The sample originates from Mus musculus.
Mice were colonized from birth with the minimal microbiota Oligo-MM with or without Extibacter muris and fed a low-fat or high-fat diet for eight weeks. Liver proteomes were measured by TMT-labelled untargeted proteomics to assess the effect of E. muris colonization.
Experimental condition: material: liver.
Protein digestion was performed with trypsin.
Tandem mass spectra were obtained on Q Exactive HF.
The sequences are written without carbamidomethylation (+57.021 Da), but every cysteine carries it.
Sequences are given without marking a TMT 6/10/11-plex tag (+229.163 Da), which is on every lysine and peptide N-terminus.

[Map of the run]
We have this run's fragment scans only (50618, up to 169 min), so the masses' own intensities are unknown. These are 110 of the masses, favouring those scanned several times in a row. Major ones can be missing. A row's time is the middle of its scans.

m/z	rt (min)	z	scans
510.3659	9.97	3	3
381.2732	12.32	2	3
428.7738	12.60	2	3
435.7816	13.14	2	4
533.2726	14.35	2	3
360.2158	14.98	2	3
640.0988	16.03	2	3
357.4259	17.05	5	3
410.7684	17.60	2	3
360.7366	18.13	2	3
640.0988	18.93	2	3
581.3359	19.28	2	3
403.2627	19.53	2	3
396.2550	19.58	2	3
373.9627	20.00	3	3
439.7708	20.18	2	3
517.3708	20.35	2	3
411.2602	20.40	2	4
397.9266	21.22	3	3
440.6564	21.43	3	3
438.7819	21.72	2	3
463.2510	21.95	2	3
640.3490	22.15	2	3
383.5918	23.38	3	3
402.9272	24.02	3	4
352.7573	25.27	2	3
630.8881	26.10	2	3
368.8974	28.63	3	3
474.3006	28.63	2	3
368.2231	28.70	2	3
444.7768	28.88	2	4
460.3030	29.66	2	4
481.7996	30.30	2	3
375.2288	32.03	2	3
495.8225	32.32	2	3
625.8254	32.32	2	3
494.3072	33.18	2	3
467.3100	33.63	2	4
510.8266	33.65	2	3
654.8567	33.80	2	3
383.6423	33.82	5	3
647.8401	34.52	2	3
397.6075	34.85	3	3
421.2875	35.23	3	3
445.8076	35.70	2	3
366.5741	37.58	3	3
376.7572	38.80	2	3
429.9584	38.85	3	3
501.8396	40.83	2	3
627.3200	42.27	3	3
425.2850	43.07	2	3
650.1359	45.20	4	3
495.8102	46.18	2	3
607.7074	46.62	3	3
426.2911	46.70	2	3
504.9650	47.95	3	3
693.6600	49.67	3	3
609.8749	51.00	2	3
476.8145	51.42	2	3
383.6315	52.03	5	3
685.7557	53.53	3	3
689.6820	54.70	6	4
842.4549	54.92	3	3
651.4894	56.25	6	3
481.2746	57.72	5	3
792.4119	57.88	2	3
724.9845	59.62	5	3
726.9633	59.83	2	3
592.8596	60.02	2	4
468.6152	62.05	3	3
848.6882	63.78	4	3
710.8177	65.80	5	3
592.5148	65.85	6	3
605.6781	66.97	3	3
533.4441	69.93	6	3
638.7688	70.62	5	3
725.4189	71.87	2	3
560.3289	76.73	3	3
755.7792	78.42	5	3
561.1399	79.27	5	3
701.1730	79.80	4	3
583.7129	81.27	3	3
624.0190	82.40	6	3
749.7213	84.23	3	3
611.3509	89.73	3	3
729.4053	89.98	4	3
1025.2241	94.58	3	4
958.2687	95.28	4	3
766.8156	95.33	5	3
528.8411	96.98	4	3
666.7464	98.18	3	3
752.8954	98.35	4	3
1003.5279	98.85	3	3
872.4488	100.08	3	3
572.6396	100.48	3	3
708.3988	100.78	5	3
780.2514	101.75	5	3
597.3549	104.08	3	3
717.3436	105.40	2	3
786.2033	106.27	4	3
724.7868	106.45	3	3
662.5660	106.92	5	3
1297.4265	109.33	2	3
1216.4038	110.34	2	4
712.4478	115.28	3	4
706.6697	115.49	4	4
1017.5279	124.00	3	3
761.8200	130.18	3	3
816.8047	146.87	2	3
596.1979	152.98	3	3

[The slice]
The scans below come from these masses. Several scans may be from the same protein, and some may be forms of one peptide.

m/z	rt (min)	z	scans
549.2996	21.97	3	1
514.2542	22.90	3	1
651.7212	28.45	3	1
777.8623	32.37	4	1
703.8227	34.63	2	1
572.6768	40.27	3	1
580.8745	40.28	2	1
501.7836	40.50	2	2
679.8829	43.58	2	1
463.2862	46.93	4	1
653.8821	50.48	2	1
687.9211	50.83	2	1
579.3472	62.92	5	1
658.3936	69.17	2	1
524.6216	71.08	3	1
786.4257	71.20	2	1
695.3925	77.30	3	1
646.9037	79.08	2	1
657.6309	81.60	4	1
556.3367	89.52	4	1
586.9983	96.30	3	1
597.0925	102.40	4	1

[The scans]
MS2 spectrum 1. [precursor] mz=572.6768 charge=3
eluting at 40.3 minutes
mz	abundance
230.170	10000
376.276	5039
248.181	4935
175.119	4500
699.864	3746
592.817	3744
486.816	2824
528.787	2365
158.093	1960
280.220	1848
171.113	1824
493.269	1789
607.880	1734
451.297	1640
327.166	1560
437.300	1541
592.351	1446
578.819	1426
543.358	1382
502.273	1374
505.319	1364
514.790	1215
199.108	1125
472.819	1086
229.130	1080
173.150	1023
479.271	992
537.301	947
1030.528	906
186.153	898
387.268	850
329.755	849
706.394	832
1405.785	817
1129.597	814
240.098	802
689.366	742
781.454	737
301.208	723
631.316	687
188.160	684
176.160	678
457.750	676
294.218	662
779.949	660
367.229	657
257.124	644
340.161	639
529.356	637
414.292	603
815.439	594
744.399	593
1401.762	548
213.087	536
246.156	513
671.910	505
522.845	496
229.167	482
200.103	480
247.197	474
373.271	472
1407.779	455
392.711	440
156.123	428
What each peak is:
mz,ion
158.093,y1-NH3
175.119,y1
229.130,y2-NH3
230.170,intact tag
246.156,y2
294.218,b1++
387.268,b3++
451.297,b4++
486.816,b5++
502.273,y4
543.358,b6++
607.880,b7++
631.316,y5
671.910,b8++
744.399,y6
815.439,y7
1030.528,y9
1129.597,y10
Assignment: KVSQALEQQAR 0.99
Source protein: Bone marrow stromal antigen 2 (Bst2, Q8R2Q8)

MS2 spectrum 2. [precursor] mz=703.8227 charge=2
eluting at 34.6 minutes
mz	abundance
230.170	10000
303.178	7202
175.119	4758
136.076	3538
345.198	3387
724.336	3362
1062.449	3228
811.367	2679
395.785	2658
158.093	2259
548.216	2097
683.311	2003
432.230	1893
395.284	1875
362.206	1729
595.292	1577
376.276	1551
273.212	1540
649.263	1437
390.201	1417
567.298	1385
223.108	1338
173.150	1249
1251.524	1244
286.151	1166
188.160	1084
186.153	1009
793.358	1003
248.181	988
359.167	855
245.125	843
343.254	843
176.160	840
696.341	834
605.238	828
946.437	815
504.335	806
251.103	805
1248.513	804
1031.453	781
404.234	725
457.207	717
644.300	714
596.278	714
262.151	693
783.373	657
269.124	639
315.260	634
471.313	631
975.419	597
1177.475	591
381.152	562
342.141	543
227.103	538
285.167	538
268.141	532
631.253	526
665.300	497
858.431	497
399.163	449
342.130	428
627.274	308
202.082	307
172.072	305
What each peak is:
mz,ion
136.076,imm Y
158.093,y1-NH3
175.119,y1
230.170,intact tag
245.125,y2-NH3
262.151,y2
345.198,b1
359.167,y3-NH3
404.234,a2
432.230,b2
567.298,a3
595.292,b3
596.278,y5
665.300,y6-H2O
683.311,y6
696.341,a4
724.336,b4
783.373,a5
793.358,b5-H2O
811.367,b5
975.419,y8
1031.453,b7
1062.449,y9
Assignment: DSYESYGNSR 0.99
Source protein: RNA binding motif protein, X-linked-like-1 (Rbmxl1, Q91VM5) (or a close relative)

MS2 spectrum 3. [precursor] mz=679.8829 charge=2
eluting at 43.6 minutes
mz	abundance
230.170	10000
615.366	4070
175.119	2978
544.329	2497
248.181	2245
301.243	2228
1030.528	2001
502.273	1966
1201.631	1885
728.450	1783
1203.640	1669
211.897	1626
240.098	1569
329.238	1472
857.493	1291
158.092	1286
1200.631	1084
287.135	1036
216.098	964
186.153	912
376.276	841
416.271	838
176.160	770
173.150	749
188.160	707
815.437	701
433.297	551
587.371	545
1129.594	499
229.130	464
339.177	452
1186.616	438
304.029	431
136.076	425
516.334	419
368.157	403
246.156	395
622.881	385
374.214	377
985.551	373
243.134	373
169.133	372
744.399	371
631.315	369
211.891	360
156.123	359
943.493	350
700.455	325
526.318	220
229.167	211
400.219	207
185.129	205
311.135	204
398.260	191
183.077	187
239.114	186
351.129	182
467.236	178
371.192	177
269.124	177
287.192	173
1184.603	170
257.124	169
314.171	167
Compared with scan 1, the neutral mass is about 357.26 Da lighter. Shared peaks include scan 1's y1, y2, y4, y5, y6, y7 and y9.
What each peak is:
mz,ion
158.092,y1-NH3
175.119,y1
185.129,int AL
216.098,int SQ
229.130,y2-NH3
230.170,intact tag
243.134,int LE
246.156,y2
257.124,int QQ
269.124,int SQA-H2O
287.135,int SQA
301.243,a1
314.171,int ALE
329.238,b1
371.192,int LEQ
374.214,y3
398.260,b2-H2O
400.219,int SQAL
416.271,b2
502.273,y4
516.334,a3
526.318,b3-H2O
544.329,b3
587.371,a4
615.366,b4
631.315,y5
700.455,a5
728.450,b5
744.399,y6
815.437,y7
857.493,b6
943.493,y8
985.551,b7
1030.528,y9
Assignment: VSQALEQQAR 0.99
Source protein: Bone marrow stromal antigen 2 (Bst2, Q8R2Q8)

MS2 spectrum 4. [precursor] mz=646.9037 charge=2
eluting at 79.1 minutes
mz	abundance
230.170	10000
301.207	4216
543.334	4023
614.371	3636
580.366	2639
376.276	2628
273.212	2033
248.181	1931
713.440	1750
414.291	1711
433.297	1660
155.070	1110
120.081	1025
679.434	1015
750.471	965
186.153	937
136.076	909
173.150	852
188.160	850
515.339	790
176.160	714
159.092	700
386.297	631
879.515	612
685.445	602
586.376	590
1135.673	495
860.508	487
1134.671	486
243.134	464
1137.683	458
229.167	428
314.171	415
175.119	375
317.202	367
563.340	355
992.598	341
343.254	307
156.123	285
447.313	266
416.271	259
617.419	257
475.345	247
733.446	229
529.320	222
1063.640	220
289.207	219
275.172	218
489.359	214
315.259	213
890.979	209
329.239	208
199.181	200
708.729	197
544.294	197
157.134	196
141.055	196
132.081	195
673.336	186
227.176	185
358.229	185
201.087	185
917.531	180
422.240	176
What each peak is:
mz,ion
120.081,imm F
201.087,int EA
230.170,intact tag
243.134,int LE
273.212,a1
301.207,b1
314.171,int LEA
376.276,y1
386.297,a2
414.291,b2
416.271,y2-NH3
433.297,y2
515.339,a3
543.334,b3
563.340,y3-NH3
580.366,y3
586.376,a4
614.371,b4
679.434,y4
685.445,a5
713.440,b5
733.446,y5-NH3
750.471,y5
860.508,b6
879.515,y6
917.531,b7
992.598,y7
Assignment: ALEAVFGK 0.99
Source protein: RNA binding motif protein, X-linked-like-1 (Rbmxl1, Q91VM5) (or a close relative)

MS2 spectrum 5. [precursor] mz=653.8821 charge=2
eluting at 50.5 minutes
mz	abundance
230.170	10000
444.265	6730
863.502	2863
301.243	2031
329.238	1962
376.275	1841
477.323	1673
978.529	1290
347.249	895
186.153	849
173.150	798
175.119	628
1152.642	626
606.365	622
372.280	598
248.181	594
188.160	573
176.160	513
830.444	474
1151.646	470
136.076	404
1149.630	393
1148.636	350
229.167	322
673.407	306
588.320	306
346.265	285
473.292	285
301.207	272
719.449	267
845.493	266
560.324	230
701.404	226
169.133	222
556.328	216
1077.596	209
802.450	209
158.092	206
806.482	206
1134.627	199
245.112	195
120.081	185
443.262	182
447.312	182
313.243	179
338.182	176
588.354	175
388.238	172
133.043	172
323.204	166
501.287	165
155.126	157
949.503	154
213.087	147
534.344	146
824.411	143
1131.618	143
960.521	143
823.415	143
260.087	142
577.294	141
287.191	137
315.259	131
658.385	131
What each peak is:
mz,ion
230.170,intact tag
260.087,int N(+0.98)GS
301.243,a1
329.238,b1
376.275,y1
444.265,b2
473.292,a3
477.323,y2
501.287,b3
560.324,a4
588.320,b4
588.354,y3-H2O
606.365,y3
673.407,a5
701.404,b5
719.449,y4
802.450,a6
806.482,y5
830.444,b6
845.493,y6-H2O
863.502,y6
960.521,y7-H2O
978.529,y7
Assignment: VN(+0.98)GSLETK 0.99
Source protein: Non-selective voltage-gated ion channel VDAC1 (Vdac1, Q60932)

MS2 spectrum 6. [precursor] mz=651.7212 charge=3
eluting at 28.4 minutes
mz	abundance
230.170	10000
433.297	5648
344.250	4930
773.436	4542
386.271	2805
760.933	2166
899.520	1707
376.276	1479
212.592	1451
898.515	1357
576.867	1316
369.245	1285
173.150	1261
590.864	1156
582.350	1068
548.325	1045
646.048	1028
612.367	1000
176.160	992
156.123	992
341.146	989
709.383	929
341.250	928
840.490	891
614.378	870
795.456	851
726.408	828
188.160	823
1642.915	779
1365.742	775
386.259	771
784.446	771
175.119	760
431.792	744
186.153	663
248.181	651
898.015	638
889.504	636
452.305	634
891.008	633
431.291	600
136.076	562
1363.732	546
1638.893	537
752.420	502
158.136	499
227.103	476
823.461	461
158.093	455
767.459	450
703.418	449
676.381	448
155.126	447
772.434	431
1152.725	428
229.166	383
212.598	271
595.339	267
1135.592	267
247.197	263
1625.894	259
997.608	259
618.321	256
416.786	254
What each peak is:
mz,ion
230.170,intact tag
341.146,int PEN
376.276,y1
386.271,b1
433.297,y2
548.325,y3
582.350,b6-NH3++
590.864,b6++
595.339,b3-NH3
612.367,b3
614.378,y7++
646.048,p-NH3+++
676.381,y4
703.418,b8++
709.383,b4-NH3
726.408,b4
752.420,b9-NH3++
760.933,b9++
773.436,y5
784.446,y10++
795.456,int PENPK
823.461,b5
Assignment: RPENPKPQDGK 0.99
Source protein: Y-box-binding protein 1 (Ybx1, P62960)

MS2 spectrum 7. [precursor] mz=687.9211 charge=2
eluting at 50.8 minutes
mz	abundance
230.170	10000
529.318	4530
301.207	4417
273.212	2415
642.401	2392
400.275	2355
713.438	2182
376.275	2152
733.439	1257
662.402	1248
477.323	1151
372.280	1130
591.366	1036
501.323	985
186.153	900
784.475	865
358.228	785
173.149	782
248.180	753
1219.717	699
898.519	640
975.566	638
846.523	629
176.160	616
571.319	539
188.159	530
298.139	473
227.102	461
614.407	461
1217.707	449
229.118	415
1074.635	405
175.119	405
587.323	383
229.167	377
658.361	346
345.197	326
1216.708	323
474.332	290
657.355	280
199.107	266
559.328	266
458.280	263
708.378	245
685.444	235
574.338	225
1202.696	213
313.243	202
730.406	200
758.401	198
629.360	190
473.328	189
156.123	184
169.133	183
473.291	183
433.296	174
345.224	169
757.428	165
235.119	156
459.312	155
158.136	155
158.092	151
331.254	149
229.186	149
What each peak is:
mz,ion
229.118,int VE
230.170,intact tag
273.212,a1
301.207,b1
372.280,a2
376.275,y1
400.275,b2
459.312,y2-H2O
477.323,y2
501.323,a3
529.318,b3
574.338,y3-NH3
591.366,y3
614.407,a4
642.401,b4
662.402,y4
685.444,a5
713.438,b5
733.439,y5
784.475,b6
846.523,y6
898.519,b7
975.566,y7
1074.635,y8
Assignment: AVELAANTK 0.99
Source protein: Transketolase (Tkt, P40142)

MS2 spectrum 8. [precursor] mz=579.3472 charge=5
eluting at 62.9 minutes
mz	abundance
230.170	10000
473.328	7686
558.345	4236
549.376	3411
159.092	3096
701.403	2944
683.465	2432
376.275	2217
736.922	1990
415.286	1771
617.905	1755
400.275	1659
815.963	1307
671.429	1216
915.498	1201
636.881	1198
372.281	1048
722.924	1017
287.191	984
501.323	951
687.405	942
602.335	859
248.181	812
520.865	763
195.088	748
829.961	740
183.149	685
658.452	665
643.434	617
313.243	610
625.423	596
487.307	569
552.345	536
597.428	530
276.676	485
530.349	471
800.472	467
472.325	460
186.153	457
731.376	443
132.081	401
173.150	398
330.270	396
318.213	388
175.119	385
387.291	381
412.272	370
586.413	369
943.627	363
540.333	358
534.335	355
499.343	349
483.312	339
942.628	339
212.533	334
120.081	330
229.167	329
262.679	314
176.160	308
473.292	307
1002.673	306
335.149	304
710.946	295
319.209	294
What each peak is:
mz,ion
159.092,imm W
195.088,int HG
230.170,intact tag
287.191,b1
372.281,a2
376.275,y1
387.291,int GK-CO
400.275,b2
412.272,y7+++
415.286,int GK
473.292,int DK
473.328,y2
483.312,b3-H2O
487.307,int KE
501.323,b3
520.865,y5++
530.349,a4
540.333,b4-H2O
549.376,y6++
552.345,int HGK
558.345,b4
586.413,y3
602.335,int EDK
617.905,y7++
625.423,int GKPL
636.881,b8++
643.434,a5
671.429,b5
683.465,y4
701.403,b9++
710.946,y8++
731.376,int EDKE
736.922,b10++
800.472,b6
829.961,b11++
915.498,b7
Assignment: GITGIEDKEAWHGKPLPK 0.99
Source protein: Transketolase (Tkt, P40142)

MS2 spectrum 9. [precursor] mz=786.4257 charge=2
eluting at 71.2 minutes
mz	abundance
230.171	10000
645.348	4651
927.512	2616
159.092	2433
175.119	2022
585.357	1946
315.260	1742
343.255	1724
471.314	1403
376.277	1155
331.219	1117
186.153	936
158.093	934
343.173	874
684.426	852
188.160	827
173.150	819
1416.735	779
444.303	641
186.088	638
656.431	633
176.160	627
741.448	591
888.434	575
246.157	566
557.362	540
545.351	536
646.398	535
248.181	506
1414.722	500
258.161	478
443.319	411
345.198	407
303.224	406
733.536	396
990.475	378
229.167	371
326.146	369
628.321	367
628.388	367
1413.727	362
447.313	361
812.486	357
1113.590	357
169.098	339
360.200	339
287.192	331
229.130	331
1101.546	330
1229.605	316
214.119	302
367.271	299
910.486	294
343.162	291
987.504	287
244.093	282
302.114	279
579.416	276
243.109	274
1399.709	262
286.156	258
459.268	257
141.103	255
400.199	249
What each peak is:
mz,ion
158.093,y1-NH3
159.092,imm W
175.119,y1
186.088,int NA
214.119,int NV
229.130,y2-NH3
230.171,intact tag
243.109,int QN
244.093,int GAD
246.157,y2
258.161,int WV-CO
286.156,int WV
302.114,int DW
315.260,a1
343.162,int VGAD
343.173,y3-NH3
343.255,b1
360.200,y3
400.199,int WVN
443.319,a2
459.268,y4
471.314,b2
557.362,a3
585.357,b3
628.321,y5-NH3
645.348,y5
656.431,a4
684.426,b4
741.448,b5
812.486,b6
888.434,y8
910.486,b7-NH3
927.512,b7
987.504,y9
1101.546,y10
1113.590,b8
1229.605,y11
Assignment: LQNVGADWVNAR 0.99
Source protein: Starch-binding domain-containing protein 1 (Stbd1, Q8C7E7)

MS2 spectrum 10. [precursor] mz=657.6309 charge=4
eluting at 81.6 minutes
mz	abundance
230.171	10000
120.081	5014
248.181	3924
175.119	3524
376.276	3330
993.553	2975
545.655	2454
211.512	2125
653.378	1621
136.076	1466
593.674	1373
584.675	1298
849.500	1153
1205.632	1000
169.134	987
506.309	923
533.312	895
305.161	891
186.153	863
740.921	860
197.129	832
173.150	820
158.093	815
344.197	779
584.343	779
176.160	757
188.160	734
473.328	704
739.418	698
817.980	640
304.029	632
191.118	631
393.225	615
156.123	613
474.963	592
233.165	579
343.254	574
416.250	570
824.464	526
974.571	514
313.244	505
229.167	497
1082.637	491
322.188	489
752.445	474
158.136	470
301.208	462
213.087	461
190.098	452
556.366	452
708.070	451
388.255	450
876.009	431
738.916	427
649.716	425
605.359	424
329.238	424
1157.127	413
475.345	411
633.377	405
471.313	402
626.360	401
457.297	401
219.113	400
What each peak is:
mz,ion
120.081,imm F
136.076,imm Y
158.093,y1-NH3
169.134,int PV-CO
175.119,y1
191.118,int AF-CO
197.129,int PV
213.087,int PD
219.113,int AF
230.171,intact tag
305.161,y2-NH3
322.188,y2
344.197,int PVF
388.255,a1
393.225,y3
416.250,b1
474.963,b5+++
506.309,y4
533.312,b4++
545.655,b7+++
593.674,b9+++
653.378,y5
708.070,b12+++
752.445,y6
817.980,b7++
849.500,y7
993.553,y9
1205.632,y11
Assignment: WKYEKPDGSPVFIAFR 0.99
Source protein: CD166 antigen (Alcam, Q61490)

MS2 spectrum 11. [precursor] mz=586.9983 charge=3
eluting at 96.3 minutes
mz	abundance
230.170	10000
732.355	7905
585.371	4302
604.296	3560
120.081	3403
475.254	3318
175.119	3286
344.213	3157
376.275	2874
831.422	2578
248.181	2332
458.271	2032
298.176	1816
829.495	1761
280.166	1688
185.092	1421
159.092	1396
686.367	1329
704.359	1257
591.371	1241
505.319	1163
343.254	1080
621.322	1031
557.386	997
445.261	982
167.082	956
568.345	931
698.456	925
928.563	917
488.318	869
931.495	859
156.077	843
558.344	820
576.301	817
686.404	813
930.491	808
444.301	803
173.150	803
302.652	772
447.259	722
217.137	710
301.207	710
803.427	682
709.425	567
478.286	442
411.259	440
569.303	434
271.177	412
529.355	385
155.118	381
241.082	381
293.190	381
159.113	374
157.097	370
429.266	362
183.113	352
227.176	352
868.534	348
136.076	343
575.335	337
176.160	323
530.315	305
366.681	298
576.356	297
What each peak is:
mz,ion
157.097,int PS-CO
167.082,int PS-H2O
175.119,y1
185.092,int PS
227.176,int LL
230.170,intact tag
271.177,y2-NH3
280.166,int IPS-H2O
293.190,y5++
298.176,int IPS
344.213,b1
411.259,int IPSL
447.259,a2
475.254,b2
488.318,y4
505.319,y9-H2O++
568.345,y5-NH3
576.301,a3
585.371,y5
604.296,b3
698.456,y6
704.359,a4
732.355,b4
803.427,a5
829.495,y7
831.422,b5
928.563,y8
930.491,b6
931.495,b6 M+1
Assignment: NMEQVVMIPSLLR 0.99
Source protein: Thyroid hormone-inducible hepatic protein (Thrsp, Q62264)

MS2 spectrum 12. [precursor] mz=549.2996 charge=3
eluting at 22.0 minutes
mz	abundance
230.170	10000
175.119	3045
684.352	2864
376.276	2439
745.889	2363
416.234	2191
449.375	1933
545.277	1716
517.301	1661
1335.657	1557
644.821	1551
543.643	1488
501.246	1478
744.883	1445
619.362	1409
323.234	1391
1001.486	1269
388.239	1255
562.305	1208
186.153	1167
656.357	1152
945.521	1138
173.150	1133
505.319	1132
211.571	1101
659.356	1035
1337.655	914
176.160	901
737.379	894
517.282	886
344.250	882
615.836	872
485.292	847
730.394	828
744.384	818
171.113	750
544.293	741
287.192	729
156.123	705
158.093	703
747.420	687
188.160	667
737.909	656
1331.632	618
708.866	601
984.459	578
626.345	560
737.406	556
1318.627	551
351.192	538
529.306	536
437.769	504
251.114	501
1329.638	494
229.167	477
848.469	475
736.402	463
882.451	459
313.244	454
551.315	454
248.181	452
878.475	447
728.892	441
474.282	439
What each peak is:
mz,ion
230.170,intact tag
287.192,b1
351.192,b4++
376.276,y1
388.239,a2
416.234,b2
505.319,y2
517.282,a3
545.277,b3
551.315,y7++
615.836,y8++
619.362,y3
684.352,b4-NH3
730.394,y4-NH3
747.420,y4
848.469,y5
882.451,b6-NH3
945.521,y6
Assignment: GEERPTQNEK 0.99
Source protein: Heterogeneous nuclear ribonucleoprotein M (Hnrnpm, Q9D0E1)

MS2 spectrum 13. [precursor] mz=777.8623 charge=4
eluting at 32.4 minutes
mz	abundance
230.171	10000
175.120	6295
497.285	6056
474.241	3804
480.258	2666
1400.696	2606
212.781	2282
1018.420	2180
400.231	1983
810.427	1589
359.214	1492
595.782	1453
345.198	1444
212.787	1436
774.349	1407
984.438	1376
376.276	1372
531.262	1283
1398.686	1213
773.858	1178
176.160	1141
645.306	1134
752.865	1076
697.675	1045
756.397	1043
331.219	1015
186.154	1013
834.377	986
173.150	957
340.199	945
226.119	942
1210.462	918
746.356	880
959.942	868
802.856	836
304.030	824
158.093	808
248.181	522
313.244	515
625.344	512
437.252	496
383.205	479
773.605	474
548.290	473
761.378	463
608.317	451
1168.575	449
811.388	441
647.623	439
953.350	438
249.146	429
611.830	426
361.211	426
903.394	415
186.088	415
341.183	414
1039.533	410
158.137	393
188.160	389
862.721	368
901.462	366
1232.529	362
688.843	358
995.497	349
What each peak is:
mz,ion
158.093,y1-NH3
175.120,y1
186.088,int QG
226.119,int QP
230.171,intact tag
249.146,y4++
331.219,a1
359.214,b1
383.205,y3-NH3
400.231,y3
474.241,b2
480.258,y4-NH3
497.285,y4
531.262,b3
595.782,y10++
608.317,y5-NH3
625.344,y5
645.306,b4
697.675,y16+++
746.356,a5
752.865,b9++
773.605,p-NH3++++
773.858,p-NH3++++ M+1
774.349,b5
802.856,y14++
810.427,y7
903.394,b6
959.942,b13++
1018.420,b7
1039.533,y9
Assignment: EDGNEEDKENQGDETQGQQPPQR and a sodium ion in place of a proton (+21.982 Da), position not fixed by the fragments 0.90
Source protein: Y-box-binding protein 1 (Ybx1, P62960)

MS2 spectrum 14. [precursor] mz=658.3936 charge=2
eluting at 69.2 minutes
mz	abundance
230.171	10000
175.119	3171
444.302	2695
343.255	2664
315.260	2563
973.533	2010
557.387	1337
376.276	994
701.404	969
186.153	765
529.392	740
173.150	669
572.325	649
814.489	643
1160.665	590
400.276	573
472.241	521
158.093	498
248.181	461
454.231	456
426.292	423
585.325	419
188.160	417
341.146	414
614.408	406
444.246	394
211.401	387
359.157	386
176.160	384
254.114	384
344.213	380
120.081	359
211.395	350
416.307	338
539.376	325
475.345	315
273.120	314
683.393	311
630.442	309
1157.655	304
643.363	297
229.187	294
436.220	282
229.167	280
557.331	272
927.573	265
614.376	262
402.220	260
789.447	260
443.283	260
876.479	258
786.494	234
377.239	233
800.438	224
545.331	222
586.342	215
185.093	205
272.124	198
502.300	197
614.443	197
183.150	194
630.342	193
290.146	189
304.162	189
What each peak is:
mz,ion
158.093,y1-NH3
175.119,y1
230.171,intact tag
254.114,int PSS-H2O
272.124,int PSS
273.120,y2-NH3
290.146,y2
315.260,a1
343.255,b1
359.157,int PSSS
472.241,int PSSSL
502.300,y4
585.325,int PSSSLL
614.376,b4
683.393,b5-H2O
701.404,b5
786.494,a6
789.447,y7
814.489,b6
876.479,y8
927.573,b7
973.533,y9
Assignment: LPSSSLLVDR 0.99
Source protein: Starch-binding domain-containing protein 1 (Stbd1, Q8C7E7)

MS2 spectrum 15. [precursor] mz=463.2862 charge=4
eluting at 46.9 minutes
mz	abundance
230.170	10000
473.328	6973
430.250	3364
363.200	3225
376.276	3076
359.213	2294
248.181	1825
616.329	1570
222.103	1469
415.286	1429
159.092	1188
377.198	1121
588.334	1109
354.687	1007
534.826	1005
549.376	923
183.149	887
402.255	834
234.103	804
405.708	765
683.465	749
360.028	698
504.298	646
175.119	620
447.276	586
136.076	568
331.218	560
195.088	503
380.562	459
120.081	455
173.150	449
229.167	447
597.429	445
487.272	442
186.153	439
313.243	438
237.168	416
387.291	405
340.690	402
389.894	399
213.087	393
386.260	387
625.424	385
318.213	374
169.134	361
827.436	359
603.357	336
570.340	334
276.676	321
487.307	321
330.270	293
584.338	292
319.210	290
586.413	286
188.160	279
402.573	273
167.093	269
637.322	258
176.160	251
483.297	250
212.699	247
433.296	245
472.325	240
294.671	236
Against scan 8, the neutral mass is about 1042.58 Da lighter. Shared peaks include that scan's y1, y2, y3, y4 and y6++.
What each peak is:
mz,ion
159.092,imm W
167.093,int HG-CO
195.088,int HG
230.170,intact tag
237.168,y2++
331.218,a1
359.213,b1
376.276,y1
377.198,b4++
387.291,int GK-CO
389.894,b6+++
402.255,a2
405.708,b5++
415.286,int GK
430.250,b2
473.328,y2
549.376,y6++
584.338,b6++
586.413,y3
588.334,a3
616.329,b3
625.424,int GKPL
683.465,y4
Assignment: EAWHGKPLPK 0.99
Source protein: Transketolase (Tkt, P40142)

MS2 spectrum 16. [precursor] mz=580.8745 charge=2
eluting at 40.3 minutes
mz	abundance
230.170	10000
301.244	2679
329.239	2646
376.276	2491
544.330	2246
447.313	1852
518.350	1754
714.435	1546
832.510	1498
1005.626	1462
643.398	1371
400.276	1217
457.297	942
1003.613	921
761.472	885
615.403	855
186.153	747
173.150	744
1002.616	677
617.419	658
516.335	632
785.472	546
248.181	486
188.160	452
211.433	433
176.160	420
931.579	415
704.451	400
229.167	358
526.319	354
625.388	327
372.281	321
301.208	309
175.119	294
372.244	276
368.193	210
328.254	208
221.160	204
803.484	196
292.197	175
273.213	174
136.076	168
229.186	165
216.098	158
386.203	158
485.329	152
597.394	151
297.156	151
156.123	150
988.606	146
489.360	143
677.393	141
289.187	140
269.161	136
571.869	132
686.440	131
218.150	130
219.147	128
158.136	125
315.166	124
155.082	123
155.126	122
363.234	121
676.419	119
What each peak is:
mz,ion
216.098,int AGS
230.170,intact tag
301.244,a1
315.166,int AGSV
329.239,b1
372.281,a2
376.276,y1
400.276,b2
447.313,y2
457.297,b3
516.335,a4
518.350,y3
526.319,b4-H2O
544.330,b4
571.869,p-H2O++
615.403,a5
617.419,y4
625.388,b5-H2O
643.398,b5
686.440,y5-H2O
704.451,y5
714.435,b6
761.472,y6
785.472,b7
832.510,y7
Assignment: VAGSVAAK 0.99
Source protein: Starch-binding domain-containing protein 1 (Stbd1, Q8C7E7)

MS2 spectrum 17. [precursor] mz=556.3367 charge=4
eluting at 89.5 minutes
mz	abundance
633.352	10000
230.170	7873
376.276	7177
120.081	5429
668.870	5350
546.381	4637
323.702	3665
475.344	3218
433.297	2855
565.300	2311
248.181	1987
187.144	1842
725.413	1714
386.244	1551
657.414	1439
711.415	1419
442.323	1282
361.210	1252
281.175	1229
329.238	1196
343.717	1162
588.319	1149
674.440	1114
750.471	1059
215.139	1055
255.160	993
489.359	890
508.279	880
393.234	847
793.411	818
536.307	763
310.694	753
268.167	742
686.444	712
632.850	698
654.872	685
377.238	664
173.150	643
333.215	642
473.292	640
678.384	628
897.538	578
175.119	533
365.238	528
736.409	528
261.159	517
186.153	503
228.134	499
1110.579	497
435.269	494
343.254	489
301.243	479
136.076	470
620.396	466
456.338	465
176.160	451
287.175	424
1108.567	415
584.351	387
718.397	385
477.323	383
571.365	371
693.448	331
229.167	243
What each peak is:
mz,ion
120.081,imm F
228.134,int VQ
230.170,intact tag
333.215,a1
361.210,b1
376.276,y1
473.292,int DK
475.344,y2
508.279,b2
546.381,y3
565.300,b3
588.319,int DKD
633.352,b7++
657.414,y4-NH3
668.870,b8++
674.440,y4
678.384,b4
725.413,b9++
793.411,b5
Assignment: MFGIDKDAIVQAVK 0.99
Source protein: Transketolase (Tkt, P40142)

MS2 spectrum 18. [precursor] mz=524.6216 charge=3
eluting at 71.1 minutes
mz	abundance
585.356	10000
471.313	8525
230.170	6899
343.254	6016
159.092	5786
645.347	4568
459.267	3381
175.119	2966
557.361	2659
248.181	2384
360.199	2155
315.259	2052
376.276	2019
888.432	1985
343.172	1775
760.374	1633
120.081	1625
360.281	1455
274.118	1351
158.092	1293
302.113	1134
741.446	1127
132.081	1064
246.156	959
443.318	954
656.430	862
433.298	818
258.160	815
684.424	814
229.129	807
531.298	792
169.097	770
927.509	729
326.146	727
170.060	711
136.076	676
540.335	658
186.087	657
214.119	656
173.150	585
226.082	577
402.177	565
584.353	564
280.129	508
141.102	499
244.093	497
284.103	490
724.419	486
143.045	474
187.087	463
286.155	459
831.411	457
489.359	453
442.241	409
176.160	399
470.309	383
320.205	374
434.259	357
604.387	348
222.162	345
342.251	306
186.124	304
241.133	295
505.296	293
The same neutral mass as scan 9, at another charge and at about the same time. The peaks in common include scan 9's b5, b7, y1, y2, y3, y4, y5 and y8.
What each peak is:
mz,ion
158.092,y1-NH3
159.092,imm W
175.119,y1
186.087,int NA
186.124,int NV-CO
214.119,int NV
229.129,y2-NH3
230.170,intact tag
244.093,int GAD
246.156,y2
258.160,int WV-CO
274.118,int DW-CO
286.155,int WV
302.113,int DW
315.259,a1
343.172,y3-NH3
343.254,b1
360.199,y3
442.241,y4-NH3
443.318,a2
459.267,y4
471.313,b2
557.361,a3
585.356,b3
645.347,y5
656.430,a4
684.424,b4
724.419,b5-NH3
741.446,b5
760.374,y6
831.411,y7
888.432,y8
927.509,b7
Assignment: LQNVGADWVNAR 0.99
Source protein: Starch-binding domain-containing protein 1 (Stbd1, Q8C7E7)

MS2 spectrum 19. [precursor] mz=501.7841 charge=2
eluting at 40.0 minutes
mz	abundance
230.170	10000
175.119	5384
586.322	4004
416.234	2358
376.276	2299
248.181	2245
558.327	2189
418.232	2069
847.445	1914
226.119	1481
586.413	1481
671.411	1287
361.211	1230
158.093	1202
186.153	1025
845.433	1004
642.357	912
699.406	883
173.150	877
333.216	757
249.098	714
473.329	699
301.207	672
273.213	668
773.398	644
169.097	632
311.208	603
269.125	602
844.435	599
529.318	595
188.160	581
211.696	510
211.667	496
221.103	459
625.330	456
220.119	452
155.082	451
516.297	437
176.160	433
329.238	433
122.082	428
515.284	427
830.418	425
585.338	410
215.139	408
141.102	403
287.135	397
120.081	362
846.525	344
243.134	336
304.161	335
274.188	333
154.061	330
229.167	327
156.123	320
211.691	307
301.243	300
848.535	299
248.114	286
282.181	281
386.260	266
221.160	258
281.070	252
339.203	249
What each peak is:
mz,ion
158.093,y1-NH3
175.119,y1
226.119,int GPA
230.170,intact tag
282.181,int PAI
287.135,y2-NH3
304.161,y2
333.216,a1
339.203,int GPAI
361.211,b1
418.232,b2
515.284,b3
558.327,a4
585.338,y5
586.322,b4
625.330,y6-NH3
642.357,y6
671.411,a5
699.406,b5
Assignment: MGPAIER 0.99
Source protein: Heterogeneous nuclear ribonucleoprotein M (Hnrnpm, Q9D0E1) (or a close relative)

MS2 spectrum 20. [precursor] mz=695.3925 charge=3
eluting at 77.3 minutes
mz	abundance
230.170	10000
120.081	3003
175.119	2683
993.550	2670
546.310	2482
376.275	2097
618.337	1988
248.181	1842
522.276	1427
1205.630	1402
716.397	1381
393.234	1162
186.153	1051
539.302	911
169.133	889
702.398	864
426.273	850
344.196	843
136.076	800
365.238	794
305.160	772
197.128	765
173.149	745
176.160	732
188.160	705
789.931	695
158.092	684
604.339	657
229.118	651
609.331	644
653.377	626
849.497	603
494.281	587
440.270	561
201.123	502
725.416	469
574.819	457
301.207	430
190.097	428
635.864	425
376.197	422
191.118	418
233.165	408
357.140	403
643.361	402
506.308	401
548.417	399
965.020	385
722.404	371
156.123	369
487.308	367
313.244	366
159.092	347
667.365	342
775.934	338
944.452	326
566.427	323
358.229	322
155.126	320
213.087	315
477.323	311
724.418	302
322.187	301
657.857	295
Against scan 10, this peptide measures about 543.34 Da lighter. Shared peaks include that scan's y1, y2, y4, y5, y7, y9 and y11. Shifted by that mass, divided by the ion's charge: scan 10's b7++ to 546.310 (b5++ here).
What each peak is:
mz,ion
120.081,imm F
136.076,imm Y
158.092,y1-NH3
169.133,int PV-CO
175.119,y1
197.128,int PV
213.087,int PD
230.170,intact tag
305.160,y2-NH3
322.187,y2
344.196,int PVF
357.140,int PDGS
365.238,a1
376.197,y3-NH3
393.234,b1
440.270,b3++
487.308,int EK
494.281,a2
506.308,y4
522.276,b2
546.310,b5++
574.819,b6++
609.331,b7-H2O++
618.337,b7++
653.377,y5
657.857,b8-H2O++
716.397,b9++
789.931,b10++
849.497,y7
993.550,y9
1205.630,y11
Assignment: YEKPDGSPVFIAFR 0.99
Source protein: CD166 antigen (Alcam, Q61490)

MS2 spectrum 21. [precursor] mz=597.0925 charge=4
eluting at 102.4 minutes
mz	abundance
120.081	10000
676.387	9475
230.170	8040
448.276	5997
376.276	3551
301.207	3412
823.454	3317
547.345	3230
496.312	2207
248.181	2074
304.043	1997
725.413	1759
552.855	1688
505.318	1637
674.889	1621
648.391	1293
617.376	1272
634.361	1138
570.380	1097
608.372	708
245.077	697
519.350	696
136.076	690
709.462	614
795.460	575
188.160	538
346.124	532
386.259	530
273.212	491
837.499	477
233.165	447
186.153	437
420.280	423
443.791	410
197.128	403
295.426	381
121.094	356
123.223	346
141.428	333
What each peak is:
mz,ion
120.081,imm F
230.170,intact tag
245.077,int DE
273.212,a1
301.207,b1
346.124,int TDE
376.276,y1
420.280,a2
448.276,b2
496.312,y4++
505.318,y2
519.350,a3
547.345,b3
552.855,y5++
608.372,y6-H2O++
617.376,y6++
634.361,y3
648.391,a4
674.889,y7++
676.387,b4
725.413,y8++
795.460,a5
823.454,b5
Assignment: AFVEFLTDEIKEEK 0.99
Source protein: Complement component 1 Q subcomponent-binding protein, mitochondrial (C1qbp, O35658)

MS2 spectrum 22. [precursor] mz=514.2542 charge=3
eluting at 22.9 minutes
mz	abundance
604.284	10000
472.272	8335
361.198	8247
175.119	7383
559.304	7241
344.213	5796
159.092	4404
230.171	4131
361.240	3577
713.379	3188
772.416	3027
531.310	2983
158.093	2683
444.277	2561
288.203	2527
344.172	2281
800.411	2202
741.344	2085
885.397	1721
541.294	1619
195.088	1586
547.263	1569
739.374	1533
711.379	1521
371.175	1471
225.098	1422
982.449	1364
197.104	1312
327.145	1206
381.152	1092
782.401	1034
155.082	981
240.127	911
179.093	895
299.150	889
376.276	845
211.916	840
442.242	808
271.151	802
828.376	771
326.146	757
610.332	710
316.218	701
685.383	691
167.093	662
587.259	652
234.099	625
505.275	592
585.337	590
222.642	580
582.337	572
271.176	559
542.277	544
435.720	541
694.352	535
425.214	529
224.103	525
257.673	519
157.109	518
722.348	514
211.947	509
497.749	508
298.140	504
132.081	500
What each peak is:
mz,ion
155.082,int PG
157.109,y1-H2O
158.093,y1-NH3
159.092,imm W
167.093,int HG-CO
175.119,y1
195.088,int HG
197.104,int SH-CO
225.098,int SH
230.171,intact tag
316.218,a1
344.172,y2-NH3
344.213,b1
361.198,y2
371.175,y6++
381.152,int HGGE
444.277,a2
472.272,b2
497.749,b8++
531.310,a3
541.294,b3-H2O
542.277,b3-NH3
547.263,y4
559.304,b3
587.259,y5-NH3
604.284,y5
685.383,a5
713.379,b5
741.344,y6
772.416,a6
782.401,b6-H2O
800.411,b6
828.376,y7
885.397,y8
982.449,y9
Assignment: NQSPGSHGGEWR 0.99
Source protein: Starch-binding domain-containing protein 1 (Stbd1, Q8C7E7)

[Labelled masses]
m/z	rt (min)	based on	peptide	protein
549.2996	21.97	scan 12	GEERPTQNEK	Hnrnpm
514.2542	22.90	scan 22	NQSPGSHGGEWR	Stbd1
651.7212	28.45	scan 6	RPENPKPQDGK	Ybx1
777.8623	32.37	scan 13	EDGNEEDKENQGDETQGQQPPQR + a sodium ion in place of a proton (+21.982 Da) (site open)	Ybx1
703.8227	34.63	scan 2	DSYESYGNSR	Rbmxl1 (or a close relative)
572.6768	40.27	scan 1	KVSQALEQQAR	Bst2
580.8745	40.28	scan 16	VAGSVAAK	Stbd1
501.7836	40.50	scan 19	MGPAIER	Hnrnpm (or a close relative)
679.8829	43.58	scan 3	VSQALEQQAR	Bst2
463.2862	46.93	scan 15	EAWHGKPLPK	Tkt
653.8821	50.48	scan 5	VN(+0.98)GSLETK	Vdac1
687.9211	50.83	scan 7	AVELAANTK	Tkt
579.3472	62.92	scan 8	GITGIEDKEAWHGKPLPK	Tkt
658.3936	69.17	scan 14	LPSSSLLVDR	Stbd1
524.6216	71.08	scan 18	LQNVGADWVNAR	Stbd1
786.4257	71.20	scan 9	LQNVGADWVNAR	Stbd1
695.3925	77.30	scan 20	YEKPDGSPVFIAFR	Alcam
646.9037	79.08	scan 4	ALEAVFGK	Rbmxl1 (or a close relative)
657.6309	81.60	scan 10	WKYEKPDGSPVFIAFR	Alcam
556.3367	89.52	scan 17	MFGIDKDAIVQAVK	Tkt
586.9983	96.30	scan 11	NMEQVVMIPSLLR	Thrsp
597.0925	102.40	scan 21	AFVEFLTDEIKEEK	C1qbp

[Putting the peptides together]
- Scans 1 and 3: 2 peptides of Bone marrow stromal antigen 2 (Bst2, Q8R2Q8). These scans cover residues 110-120 of its 172 residues.
- Scans 2 and 4: 2 peptides of RNA binding motif protein, X-linked-like-1 (Rbmxl1, Q91VM5). These scans cover residues 23-30 and 280-289 of its 388 residues. Each could also come from a close relative.
- Scans 6 and 13: 2 peptides of Y-box-binding protein 1 (Ybx1, P62960). These scans cover residues 255-277 and 289-299 of its 322 residues.
- Scans 7, 8, 15 and 17: 4 peptides of Transketolase (Tkt, P40142). These scans cover residues 247-264, 457-465 and 604-617 of its 623 residues.
- Scans 9, 14, 16, 18 and 22: 4 peptides of Starch-binding domain-containing protein 1 (Stbd1, Q8C7E7). These scans cover residues 102-113, 135-146 and 157-174 of its 338 residues.
- Scans 10 and 20: 2 peptides of CD166 antigen (Alcam, Q61490). These scans cover residues 56-71 of its 583 residues.
- Scans 12 and 19: 2 peptides of Heterogeneous nuclear ribonucleoprotein M (Hnrnpm, Q9D0E1). These scans cover residues 38-47 and 517-523 of its 729 residues. 1 of the peptides could also come from a close relative.